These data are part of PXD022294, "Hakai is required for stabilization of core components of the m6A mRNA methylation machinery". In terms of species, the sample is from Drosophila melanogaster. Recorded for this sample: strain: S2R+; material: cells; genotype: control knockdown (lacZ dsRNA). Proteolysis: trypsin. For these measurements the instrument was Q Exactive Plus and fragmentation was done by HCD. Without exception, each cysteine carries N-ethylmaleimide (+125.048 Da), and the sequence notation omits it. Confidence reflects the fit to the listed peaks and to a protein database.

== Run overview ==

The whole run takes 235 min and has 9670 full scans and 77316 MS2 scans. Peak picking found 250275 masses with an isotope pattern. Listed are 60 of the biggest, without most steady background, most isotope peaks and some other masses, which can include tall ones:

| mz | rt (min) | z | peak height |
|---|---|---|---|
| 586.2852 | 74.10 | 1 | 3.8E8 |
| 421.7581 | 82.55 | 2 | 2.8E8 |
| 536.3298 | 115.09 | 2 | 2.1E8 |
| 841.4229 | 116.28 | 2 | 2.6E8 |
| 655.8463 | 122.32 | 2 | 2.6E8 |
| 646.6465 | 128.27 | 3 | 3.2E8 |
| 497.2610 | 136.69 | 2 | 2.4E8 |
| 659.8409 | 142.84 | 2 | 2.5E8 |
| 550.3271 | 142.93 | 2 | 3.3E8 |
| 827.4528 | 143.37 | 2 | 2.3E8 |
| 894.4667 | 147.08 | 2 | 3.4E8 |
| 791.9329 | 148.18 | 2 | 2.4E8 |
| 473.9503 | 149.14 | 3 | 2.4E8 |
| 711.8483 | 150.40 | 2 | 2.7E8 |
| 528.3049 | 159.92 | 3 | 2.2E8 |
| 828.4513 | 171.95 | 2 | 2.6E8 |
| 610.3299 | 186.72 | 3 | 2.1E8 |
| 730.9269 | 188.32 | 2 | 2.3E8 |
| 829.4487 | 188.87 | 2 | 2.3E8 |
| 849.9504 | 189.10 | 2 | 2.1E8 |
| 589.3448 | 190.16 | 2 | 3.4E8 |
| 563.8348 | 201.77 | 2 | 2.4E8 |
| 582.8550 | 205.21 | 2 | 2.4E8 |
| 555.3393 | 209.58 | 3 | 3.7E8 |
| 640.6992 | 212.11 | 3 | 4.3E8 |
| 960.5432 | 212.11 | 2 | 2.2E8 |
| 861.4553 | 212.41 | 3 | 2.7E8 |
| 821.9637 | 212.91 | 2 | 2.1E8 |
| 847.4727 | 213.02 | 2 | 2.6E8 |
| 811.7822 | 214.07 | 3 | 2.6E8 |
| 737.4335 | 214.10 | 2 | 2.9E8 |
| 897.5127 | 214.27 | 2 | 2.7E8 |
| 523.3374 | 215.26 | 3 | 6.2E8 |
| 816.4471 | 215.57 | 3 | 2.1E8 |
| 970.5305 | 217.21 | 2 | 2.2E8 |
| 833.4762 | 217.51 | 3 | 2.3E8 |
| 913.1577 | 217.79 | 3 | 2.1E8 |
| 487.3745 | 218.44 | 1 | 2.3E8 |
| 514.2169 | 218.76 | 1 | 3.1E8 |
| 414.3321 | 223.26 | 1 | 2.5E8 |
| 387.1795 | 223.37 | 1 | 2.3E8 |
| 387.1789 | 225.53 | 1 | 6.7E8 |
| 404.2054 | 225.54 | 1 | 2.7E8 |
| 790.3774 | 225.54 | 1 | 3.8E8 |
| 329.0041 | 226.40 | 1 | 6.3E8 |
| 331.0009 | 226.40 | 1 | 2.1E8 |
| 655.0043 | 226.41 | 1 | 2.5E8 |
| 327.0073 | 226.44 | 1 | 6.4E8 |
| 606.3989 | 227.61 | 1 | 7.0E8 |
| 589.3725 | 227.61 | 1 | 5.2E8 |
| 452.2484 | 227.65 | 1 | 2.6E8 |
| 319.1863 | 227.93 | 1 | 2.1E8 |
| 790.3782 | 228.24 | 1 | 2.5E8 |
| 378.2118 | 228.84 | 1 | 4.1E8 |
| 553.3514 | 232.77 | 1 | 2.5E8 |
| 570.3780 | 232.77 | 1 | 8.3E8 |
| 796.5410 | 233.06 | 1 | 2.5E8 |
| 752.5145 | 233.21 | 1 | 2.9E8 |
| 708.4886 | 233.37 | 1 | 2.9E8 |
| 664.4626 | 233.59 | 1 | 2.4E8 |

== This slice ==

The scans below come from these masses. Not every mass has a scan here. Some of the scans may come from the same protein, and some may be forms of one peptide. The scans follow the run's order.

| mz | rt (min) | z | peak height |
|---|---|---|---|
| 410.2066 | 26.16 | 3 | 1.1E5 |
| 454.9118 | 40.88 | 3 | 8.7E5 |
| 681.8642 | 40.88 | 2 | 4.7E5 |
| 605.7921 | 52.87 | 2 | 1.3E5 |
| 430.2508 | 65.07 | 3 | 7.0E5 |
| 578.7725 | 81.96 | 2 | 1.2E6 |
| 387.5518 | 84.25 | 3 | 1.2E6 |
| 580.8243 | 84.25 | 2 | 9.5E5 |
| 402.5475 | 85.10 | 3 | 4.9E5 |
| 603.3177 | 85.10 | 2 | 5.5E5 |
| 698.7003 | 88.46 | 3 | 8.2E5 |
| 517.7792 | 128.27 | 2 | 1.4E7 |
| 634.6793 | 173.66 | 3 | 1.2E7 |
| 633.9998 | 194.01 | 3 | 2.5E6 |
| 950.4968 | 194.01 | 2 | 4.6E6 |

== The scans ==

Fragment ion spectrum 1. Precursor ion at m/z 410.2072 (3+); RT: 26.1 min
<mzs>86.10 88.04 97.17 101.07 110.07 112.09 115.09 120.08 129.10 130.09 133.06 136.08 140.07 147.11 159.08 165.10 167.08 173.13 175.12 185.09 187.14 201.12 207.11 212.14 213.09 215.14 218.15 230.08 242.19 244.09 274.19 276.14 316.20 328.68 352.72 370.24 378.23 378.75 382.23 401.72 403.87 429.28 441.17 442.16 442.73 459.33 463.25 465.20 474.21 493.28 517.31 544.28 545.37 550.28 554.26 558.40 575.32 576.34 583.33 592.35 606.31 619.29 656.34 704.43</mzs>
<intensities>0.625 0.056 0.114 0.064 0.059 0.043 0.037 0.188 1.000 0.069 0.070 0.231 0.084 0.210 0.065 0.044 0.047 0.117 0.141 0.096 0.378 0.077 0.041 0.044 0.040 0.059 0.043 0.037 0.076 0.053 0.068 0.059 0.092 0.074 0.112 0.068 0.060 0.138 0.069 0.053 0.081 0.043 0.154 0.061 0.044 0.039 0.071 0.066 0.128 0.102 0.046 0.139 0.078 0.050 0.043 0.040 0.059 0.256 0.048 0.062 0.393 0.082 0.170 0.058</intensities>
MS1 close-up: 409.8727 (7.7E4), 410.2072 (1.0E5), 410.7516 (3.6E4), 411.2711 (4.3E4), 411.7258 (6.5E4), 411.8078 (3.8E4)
Peptide call: QTNDIYAM[Oxidation]KK via the M+1 peak - very strong
From: non-specific serine/threonine protein kinase (sti, M9PI41)
Peak identities: imm(L/I) at 86.10, imm(D) at 88.04, a1 at 101.07, y1-H2O at 129.10, y1-NH3 at 130.09, imm(Y) at 136.08, y1 at 147.11, b2-NH3 at 213.09, y5++ at 328.68, prec-H2O+++ at 403.87, y4-CH4SO at 429.28, b4-H2O at 441.17, b4-NH3 at 442.16, y7++ at 442.73, y4 at 493.28, y9++ at 550.28, b5-H2O at 554.26, y5-CH4SO at 592.35, y5 at 656.34

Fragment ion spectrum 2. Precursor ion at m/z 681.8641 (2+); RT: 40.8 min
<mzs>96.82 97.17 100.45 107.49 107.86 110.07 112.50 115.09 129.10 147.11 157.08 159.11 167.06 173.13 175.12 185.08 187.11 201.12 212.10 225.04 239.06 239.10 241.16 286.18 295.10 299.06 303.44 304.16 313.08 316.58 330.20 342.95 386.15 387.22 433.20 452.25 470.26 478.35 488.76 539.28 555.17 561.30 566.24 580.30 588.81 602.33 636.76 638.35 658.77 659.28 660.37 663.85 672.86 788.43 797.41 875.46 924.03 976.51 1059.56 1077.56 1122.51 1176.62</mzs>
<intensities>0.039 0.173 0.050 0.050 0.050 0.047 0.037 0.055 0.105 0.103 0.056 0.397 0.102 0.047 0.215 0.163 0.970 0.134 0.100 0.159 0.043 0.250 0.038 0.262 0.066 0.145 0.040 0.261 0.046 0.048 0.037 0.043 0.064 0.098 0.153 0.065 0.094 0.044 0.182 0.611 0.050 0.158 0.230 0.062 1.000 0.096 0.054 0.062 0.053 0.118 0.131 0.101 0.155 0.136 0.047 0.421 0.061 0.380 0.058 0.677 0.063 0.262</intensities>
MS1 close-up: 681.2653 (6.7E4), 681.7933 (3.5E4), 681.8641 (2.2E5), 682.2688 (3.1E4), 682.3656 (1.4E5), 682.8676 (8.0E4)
Peptide call: SVVTTSQVKEER - very strong
From: non-specific serine/threonine protein kinase (sti, M9PI41)
Peak identities: a2 at 159.11, VT-CO internal at 173.13, y1 at 175.12, b2 at 187.11, VT internal at 201.12, b3 at 286.18, y2 at 304.16, b4 at 387.22, y3 at 433.20, b5-H2O at 470.26, y8++ at 488.76, y9++ at 539.28, y4 at 561.30, y10-NH3++ at 580.30, y10++ at 588.81, y11++ at 638.35, y5 at 660.37, prec-H2O++ at 672.86, y6 at 788.43, y7 at 875.46, y8 at 976.51, b10 at 1059.56, y9 at 1077.56, y10 at 1176.62

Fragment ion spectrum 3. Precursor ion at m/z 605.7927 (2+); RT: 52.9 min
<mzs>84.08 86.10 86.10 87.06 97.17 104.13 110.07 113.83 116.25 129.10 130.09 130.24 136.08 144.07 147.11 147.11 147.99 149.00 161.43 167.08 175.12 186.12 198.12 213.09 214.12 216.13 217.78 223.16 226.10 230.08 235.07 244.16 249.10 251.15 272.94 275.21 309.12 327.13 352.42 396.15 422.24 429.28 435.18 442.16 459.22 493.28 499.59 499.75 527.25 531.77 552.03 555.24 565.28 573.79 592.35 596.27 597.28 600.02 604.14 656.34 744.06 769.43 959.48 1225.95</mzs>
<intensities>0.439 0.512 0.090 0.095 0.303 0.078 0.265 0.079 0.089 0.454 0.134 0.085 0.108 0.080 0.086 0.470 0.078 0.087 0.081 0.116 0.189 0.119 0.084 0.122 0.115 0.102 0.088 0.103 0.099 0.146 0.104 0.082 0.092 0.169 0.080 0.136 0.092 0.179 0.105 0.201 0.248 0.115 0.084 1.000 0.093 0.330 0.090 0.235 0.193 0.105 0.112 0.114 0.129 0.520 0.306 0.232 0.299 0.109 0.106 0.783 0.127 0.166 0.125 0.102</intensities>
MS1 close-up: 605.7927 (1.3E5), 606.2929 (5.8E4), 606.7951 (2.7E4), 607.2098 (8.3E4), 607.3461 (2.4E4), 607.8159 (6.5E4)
Peptide call: [Gln->pyro-Glu]-QTNDIYAM[Oxidation]KK - very strong
From: non-specific serine/threonine protein kinase (sti, M9PI41)
Peak identities: imm(K-NH3) at 84.08, imm(L/I) at 86.10, imm(N) at 87.06, y1-H2O at 129.10, y1-NH3 at 130.09, imm(Y) at 136.08, y1 at 147.11, b2 at 213.09, ND internal at 230.08, y2 at 275.21, b3-H2O at 309.12, b3 at 327.13, y3 at 422.24, y4-CH4SO at 429.28, b4 at 442.16, y4 at 493.28, y8++ at 499.75, a5 at 527.25, b5 at 555.24, prec-CH4SO++ at 573.79, y5-CH4SO at 592.35, prec-NH3++ at 597.28, y5 at 656.34, y6 at 769.43

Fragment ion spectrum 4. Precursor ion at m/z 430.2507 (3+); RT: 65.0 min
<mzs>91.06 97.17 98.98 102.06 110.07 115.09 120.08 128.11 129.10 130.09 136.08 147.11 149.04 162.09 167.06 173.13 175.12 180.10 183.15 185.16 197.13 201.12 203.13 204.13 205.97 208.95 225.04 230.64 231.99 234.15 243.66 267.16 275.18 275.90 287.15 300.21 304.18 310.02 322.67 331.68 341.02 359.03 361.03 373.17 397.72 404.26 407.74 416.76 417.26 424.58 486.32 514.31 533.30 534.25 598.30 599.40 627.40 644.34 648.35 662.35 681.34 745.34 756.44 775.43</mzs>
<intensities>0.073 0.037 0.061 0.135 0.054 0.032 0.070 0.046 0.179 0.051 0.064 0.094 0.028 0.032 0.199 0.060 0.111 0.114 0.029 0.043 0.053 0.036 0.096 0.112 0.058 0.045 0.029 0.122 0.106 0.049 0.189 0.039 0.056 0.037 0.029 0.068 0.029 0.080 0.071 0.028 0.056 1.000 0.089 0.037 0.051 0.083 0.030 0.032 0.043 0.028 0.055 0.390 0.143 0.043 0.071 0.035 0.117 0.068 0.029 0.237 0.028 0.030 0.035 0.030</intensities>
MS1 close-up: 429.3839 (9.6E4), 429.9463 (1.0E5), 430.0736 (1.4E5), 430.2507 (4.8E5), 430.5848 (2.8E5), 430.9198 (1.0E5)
Peptide call: FRPIIEETRK - very strong
From: non-specific serine/threonine protein kinase (sti, M9PI41)
Peak identities: imm(E) at 102.06, imm(F) at 120.08, y1-H2O at 129.10, y1-NH3 at 130.09, y1 at 147.11, y4++ at 267.16, b2-NH3 at 287.15, b2 at 304.18, y5-H2O++ at 322.67, y5++ at 331.68, y3 at 404.26, a4 at 486.32, b4 at 514.31, y4 at 533.30, a5 at 599.40, b5 at 627.40, y5-H2O at 644.34, y5 at 662.35, b6 at 756.44, y6 at 775.43

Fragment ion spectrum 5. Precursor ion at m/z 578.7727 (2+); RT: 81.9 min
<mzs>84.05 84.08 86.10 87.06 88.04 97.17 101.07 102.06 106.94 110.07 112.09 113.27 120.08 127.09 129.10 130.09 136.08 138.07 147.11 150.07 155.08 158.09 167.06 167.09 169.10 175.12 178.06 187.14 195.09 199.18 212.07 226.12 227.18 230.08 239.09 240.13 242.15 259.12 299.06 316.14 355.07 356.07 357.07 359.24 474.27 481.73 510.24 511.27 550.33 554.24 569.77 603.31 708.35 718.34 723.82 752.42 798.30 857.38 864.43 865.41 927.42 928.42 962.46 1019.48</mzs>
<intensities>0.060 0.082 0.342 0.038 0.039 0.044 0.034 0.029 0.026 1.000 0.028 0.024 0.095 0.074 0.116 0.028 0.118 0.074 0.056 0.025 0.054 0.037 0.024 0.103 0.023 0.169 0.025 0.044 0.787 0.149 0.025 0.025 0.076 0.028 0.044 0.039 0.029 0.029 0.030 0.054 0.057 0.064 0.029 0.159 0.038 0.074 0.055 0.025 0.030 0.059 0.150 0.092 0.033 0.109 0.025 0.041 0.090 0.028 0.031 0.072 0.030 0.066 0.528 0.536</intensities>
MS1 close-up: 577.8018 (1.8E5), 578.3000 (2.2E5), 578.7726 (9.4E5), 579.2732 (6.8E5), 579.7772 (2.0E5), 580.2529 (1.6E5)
Peptide call: HGPFDEDLAR - very strong
From: non-specific serine/threonine protein kinase (sti, M9PI41)
Peak identities: imm(E-H2O) at 84.05, imm(L/I) at 86.10, imm(D) at 88.04, imm(E) at 102.06, imm(H) at 110.07, imm(R-NH3) at 112.09, imm(F) at 120.08, GP-CO internal at 127.09, GP internal at 155.08, y1-NH3 at 158.09, a2 at 167.09, y1 at 175.12, b2 at 195.09, y3 at 359.24, y4 at 474.27, y8++ at 481.73, y9++ at 510.24, b5 at 554.24, prec-H2O++ at 569.77, y5 at 603.31, y6 at 718.34, b7 at 798.30, y7 at 865.41, y8 at 962.46, y9 at 1019.48

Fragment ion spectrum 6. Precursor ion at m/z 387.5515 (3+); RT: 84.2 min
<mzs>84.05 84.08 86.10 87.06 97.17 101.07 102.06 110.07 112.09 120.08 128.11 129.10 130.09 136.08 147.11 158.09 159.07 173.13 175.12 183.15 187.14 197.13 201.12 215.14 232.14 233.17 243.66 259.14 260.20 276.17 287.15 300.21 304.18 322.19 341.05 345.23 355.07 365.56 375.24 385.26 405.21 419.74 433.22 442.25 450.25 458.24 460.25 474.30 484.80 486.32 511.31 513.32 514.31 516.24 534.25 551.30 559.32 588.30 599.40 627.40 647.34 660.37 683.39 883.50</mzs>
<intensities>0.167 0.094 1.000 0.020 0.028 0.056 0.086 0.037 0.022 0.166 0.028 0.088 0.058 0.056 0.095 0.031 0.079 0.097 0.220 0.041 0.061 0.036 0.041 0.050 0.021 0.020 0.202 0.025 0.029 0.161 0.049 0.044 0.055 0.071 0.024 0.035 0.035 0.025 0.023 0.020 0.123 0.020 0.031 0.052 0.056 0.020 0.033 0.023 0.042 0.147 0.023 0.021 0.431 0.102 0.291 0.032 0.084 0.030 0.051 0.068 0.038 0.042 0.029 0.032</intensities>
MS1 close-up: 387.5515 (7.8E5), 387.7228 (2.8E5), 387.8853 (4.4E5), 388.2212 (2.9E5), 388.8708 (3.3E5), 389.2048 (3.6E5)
Against scan 4, this peptide measures about 128.10 Da lighter. Recurring here: that scan's b2, b4 and b5. Moved by the same mass: that scan's y3 to 276.17 (y2 here), y4 to 405.21 (y3 here), y5 to 534.25 (y4 here), y6 to 647.34 (y5 here).
Peptide call: FRPIIEETR - very strong
From: non-specific serine/threonine protein kinase (sti, M9PI41)
Peak identities: imm(E-H2O) at 84.05, imm(L/I) at 86.10, imm(E) at 102.06, imm(R-NH3) at 112.09, imm(F) at 120.08, y1-NH3 at 158.09, y1 at 175.12, y2-NH3 at 259.14, y2 at 276.17, b2-NH3 at 287.15, b2 at 304.18, y3 at 405.21, a4 at 486.32, b4 at 514.31, y4-H2O at 516.24, y4 at 534.25, a5 at 599.40, b5 at 627.40, y5 at 647.34

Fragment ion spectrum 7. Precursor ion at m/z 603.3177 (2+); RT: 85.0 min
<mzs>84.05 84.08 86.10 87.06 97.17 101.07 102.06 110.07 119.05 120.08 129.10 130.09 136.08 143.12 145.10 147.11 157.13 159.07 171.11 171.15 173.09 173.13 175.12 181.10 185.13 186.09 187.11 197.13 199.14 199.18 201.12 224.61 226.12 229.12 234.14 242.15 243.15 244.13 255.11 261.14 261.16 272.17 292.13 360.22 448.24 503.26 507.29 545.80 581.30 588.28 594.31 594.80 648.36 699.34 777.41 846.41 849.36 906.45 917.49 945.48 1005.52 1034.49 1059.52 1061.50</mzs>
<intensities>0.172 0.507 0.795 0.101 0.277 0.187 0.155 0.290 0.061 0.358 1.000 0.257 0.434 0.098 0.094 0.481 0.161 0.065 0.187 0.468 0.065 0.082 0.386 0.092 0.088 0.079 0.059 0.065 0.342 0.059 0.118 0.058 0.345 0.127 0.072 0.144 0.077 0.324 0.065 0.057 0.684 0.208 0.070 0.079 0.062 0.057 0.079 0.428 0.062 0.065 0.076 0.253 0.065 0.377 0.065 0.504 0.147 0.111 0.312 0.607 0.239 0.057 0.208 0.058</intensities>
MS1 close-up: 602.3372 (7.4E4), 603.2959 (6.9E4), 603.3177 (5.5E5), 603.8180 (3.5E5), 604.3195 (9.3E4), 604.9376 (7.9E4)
Peptide call: DRNIAEFVNK - very strong
From: non-specific serine/threonine protein kinase (sti, M9PI41)
Peak identities: imm(E-H2O) at 84.05, imm(K-NH3) at 84.08, imm(L/I) at 86.10, imm(N) at 87.06, imm(E) at 102.06, imm(F) at 120.08, y1-H2O at 129.10, y1-NH3 at 130.09, y1 at 147.11, IA-CO internal at 157.13, IA internal at 185.13, y2-H2O at 243.15, y2-NH3 at 244.13, b2-NH3 at 255.11, y2 at 261.16, y3 at 360.22, y4 at 507.29, y9++ at 545.80, prec-H2O++ at 594.31, prec-NH3++ at 594.80, b6 at 699.34, b7 at 846.41, a8 at 917.49, b8 at 945.48, b9 at 1059.52

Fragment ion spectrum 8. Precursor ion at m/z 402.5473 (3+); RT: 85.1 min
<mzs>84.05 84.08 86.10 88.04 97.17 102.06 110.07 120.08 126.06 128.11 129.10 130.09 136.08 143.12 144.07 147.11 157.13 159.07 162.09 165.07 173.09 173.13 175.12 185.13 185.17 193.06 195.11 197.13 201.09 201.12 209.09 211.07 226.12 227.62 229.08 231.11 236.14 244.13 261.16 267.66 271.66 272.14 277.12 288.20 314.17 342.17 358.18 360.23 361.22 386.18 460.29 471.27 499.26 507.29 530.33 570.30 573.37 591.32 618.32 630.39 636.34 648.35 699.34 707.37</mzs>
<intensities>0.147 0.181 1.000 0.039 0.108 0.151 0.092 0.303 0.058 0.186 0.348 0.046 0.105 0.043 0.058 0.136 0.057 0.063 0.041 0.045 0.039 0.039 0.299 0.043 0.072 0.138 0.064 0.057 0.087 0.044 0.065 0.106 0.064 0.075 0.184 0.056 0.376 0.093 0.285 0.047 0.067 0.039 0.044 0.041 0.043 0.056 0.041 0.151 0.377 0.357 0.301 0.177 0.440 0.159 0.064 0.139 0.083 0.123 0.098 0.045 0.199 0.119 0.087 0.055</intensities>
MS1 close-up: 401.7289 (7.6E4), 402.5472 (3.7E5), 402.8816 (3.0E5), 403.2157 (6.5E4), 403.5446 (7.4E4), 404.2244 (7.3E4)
Same neutral mass as scan 7, at another charge and at about the same time. Shared peaks include scan 7's b6, y1, y2, y3 and y4.
Peptide call: DRNIAEFVNK - very strong
From: non-specific serine/threonine protein kinase (sti, M9PI41)
Peak identities: imm(E-H2O) at 84.05, imm(K-NH3) at 84.08, imm(L/I) at 86.10, a1 at 88.04, imm(E) at 102.06, imm(F) at 120.08, y1-H2O at 129.10, y1-NH3 at 130.09, y1 at 147.11, IA-CO internal at 157.13, AE-CO internal at 173.09, IA internal at 185.13, AE internal at 201.09, y2-NH3 at 244.13, y2 at 261.16, b2 at 272.14, EF internal at 277.12, IAE internal at 314.17, a3 at 358.18, y3 at 360.23, b3 at 386.18, a4 at 471.27, b4 at 499.26, y4 at 507.29, b5 at 570.30, y5-H2O at 618.32, y5 at 636.34, b6 at 699.34, y6 at 707.37

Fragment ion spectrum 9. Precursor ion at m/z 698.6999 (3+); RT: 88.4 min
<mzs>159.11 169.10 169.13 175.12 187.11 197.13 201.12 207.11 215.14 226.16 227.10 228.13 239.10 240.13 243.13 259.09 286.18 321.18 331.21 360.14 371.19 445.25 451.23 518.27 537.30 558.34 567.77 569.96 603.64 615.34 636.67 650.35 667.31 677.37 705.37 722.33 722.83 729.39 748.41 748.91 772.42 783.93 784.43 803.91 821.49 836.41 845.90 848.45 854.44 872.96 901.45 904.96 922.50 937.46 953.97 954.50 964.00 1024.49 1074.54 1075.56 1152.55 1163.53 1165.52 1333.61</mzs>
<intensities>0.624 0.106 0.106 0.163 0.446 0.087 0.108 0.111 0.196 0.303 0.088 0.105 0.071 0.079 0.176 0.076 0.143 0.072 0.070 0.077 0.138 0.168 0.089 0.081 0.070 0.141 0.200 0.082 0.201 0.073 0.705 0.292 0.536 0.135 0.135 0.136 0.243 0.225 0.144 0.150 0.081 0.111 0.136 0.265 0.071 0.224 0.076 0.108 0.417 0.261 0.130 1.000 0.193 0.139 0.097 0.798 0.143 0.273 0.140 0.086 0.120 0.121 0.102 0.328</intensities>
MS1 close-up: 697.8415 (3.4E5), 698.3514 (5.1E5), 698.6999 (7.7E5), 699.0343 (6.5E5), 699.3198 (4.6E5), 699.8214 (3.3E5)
Relative to scan 2, this peptide measures about 731.36 Da heavier. The peaks in common include scan 2's b2, b3 and y1. Moved by the same mass, divided by the ion's charge: that scan's y8++ to 854.44 (y14++ here), y9++ to 904.96 (y15++ here), y10++ to 954.50 (y16++ here).
Peptide call: SVVTTSQVKEERDIM[Oxidation]SIR - strong
From: non-specific serine/threonine protein kinase (sti, M9PI41)
Peak identities: a2 at 159.11, b2-H2O at 169.10, y1 at 175.12, b2 at 187.11, b3 at 286.18, y8++ at 518.27, y15+++ at 603.64, y16+++ at 636.67, prec-CH4SO+++ at 677.37, y13++ at 803.91, y14++ at 854.44, y15-CH4SO++ at 872.96, y15++ at 904.96, y16-CH4SO++ at 922.50, y16++ at 954.50

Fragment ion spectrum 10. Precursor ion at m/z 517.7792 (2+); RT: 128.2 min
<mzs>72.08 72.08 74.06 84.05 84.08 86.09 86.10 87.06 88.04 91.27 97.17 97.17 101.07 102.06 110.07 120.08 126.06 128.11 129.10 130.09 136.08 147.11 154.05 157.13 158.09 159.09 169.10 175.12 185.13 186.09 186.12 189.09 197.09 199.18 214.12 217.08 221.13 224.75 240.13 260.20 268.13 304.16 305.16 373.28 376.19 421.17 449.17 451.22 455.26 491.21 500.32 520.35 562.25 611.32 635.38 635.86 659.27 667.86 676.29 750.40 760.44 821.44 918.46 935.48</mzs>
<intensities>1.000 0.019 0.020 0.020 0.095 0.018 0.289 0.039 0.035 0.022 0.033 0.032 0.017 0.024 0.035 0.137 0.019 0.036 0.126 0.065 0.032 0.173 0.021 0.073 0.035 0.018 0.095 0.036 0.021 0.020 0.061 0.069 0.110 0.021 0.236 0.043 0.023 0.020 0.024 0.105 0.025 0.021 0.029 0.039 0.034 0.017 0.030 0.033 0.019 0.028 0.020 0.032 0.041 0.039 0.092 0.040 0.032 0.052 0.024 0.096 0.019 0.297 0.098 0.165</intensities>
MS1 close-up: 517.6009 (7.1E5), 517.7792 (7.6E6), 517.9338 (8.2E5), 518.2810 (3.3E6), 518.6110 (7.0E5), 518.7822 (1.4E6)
Peptide call: VNADDFLIK - very strong
From: non-specific serine/threonine protein kinase (sti, M9PI41)
Peak identities: imm(V) at 72.08, imm(K-NH3) at 84.08, imm(L/I) at 86.10, imm(N) at 87.06, imm(D) at 88.04, imm(F) at 120.08, y1-H2O at 129.10, y1-NH3 at 130.09, y1 at 147.11, NA-CO internal at 158.09, NA internal at 186.09, a2 at 186.12, b2-NH3 at 197.09, b2 at 214.12, y2 at 260.20, b3-NH3 at 268.13, y3 at 373.28, DFL internal at 376.19, ADDF internal at 449.17, DDFL internal at 491.21, y4 at 520.35, y5 at 635.38, y6 at 750.40, y7 at 821.44, y8-NH3 at 918.46, y8 at 935.48

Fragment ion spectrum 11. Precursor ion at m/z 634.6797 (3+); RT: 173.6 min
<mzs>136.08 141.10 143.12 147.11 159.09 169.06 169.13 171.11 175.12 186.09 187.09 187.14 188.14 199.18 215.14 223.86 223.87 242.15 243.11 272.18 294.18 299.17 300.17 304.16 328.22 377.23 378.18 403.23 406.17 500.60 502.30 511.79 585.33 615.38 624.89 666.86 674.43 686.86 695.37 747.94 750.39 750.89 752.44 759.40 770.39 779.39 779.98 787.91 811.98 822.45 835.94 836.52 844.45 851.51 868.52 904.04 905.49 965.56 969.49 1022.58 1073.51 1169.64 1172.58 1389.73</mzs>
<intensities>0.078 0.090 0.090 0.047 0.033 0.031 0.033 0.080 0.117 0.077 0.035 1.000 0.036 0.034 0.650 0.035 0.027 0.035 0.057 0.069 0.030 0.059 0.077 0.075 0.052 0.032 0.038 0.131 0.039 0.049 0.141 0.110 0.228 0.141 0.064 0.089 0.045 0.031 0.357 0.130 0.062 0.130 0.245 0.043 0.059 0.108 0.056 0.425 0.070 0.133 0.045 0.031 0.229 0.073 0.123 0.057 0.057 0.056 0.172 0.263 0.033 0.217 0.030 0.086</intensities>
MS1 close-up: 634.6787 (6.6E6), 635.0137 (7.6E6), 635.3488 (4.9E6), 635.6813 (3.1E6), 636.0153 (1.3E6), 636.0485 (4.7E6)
Peptide call: TLIGQGYFGNVHLVVER - very strong
From: non-specific serine/threonine protein kinase (sti, M9PI41)
Peak identities: imm(Y) at 136.08, IG-CO internal at 143.12, IG internal at 171.11, y1 at 175.12, GQ internal at 186.09, a2 at 187.14, b2 at 215.14, GQG internal at 243.11, IGQ internal at 299.17, y2 at 304.16, b3 at 328.22, y3 at 403.23, GQGY internal at 406.17, y4 at 502.30, y9++ at 511.79, y10++ at 585.33, y5 at 615.38, y11++ at 666.86, y12-NH3++ at 686.86, y12++ at 695.37, y13-NH3++ at 750.89, y6 at 752.44, y13++ at 759.40, y14-NH3++ at 779.39, y14++ at 787.91, y15-NH3++ at 835.94, y15++ at 844.45, y7 at 851.51, y8 at 965.56, y9 at 1022.58, y10 at 1169.64, y12 at 1389.73

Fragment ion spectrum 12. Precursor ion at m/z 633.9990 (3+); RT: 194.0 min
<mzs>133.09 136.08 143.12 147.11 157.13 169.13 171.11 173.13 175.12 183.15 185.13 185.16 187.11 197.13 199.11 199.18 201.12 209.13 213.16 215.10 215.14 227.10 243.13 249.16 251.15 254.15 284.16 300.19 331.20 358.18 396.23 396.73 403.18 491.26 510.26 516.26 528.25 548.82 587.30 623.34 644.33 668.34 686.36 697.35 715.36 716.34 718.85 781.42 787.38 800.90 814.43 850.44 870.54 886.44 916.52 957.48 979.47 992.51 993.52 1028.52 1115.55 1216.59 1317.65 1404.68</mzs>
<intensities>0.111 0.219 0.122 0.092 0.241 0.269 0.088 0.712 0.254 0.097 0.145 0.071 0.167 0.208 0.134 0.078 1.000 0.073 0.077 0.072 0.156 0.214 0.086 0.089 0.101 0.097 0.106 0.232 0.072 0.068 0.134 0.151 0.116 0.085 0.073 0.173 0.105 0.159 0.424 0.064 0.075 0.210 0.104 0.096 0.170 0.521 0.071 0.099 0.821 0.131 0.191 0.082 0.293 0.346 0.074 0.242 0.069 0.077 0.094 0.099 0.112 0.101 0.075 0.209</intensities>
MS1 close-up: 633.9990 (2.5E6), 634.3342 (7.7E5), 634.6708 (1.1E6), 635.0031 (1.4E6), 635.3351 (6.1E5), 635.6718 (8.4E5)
Peptide call: SIVPVSTTSAAVAEAICR - very strong
From: non-specific serine/threonine protein kinase (sti, M9PI41)
Peak identities: AV-CO internal at 143.12, AI-CO internal at 157.13, VP-CO internal at 169.13, AV internal at 171.11, a2 at 173.13, y1 at 175.12, AI internal at 185.13, IV-CO internal at 185.16, VS internal at 187.11, VP internal at 197.13, b2 at 201.12, IV internal at 213.16, PVS internal at 284.16, b3 at 300.19, y2 at 403.18, y3 at 516.26, y4 at 587.30, y5 at 716.34, y6 at 787.38, y15++ at 800.90, y16++ at 850.44, y7 at 886.44, y8 at 957.48, y9 at 1028.52, y10 at 1115.55, y11 at 1216.59, y12 at 1317.65, y13 at 1404.68

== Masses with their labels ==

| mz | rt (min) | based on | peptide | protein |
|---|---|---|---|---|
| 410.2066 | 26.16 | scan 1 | QTNDIYAM[Oxidation]KK via the M+1 peak | sti |
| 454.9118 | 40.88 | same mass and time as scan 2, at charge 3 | SVVTTSQVKEER | sti |
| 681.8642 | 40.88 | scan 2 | SVVTTSQVKEER | sti |
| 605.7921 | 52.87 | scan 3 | [Gln->pyro-Glu]-QTNDIYAM[Oxidation]KK | sti |
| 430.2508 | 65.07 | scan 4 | FRPIIEETRK | sti |
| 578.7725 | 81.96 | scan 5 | HGPFDEDLAR | sti |
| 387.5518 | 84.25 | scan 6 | FRPIIEETR | sti |
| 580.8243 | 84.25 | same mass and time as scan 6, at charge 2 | FRPIIEETR | sti |
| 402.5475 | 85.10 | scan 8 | DRNIAEFVNK | sti |
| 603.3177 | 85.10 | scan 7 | DRNIAEFVNK | sti |
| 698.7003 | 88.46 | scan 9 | SVVTTSQVKEERDIM[Oxidation]SIR | sti |
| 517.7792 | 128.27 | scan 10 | VNADDFLIK | sti |
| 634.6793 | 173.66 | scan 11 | TLIGQGYFGNVHLVVER | sti |
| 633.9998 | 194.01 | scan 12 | SIVPVSTTSAAVAEAICR | sti |
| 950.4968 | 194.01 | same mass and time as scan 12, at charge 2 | SIVPVSTTSAAVAEAICR | sti |

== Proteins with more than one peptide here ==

- Scans 1, 2, 3, 4, 5, 6, 7, 8, 9, 10, 11 and 12: 10 peptides of non-specific serine/threonine protein kinase (sti, M9PI41). These scans cover residues 46-63, 86-105, 108-143, 147-164 and 201-210 of its 1858 residues.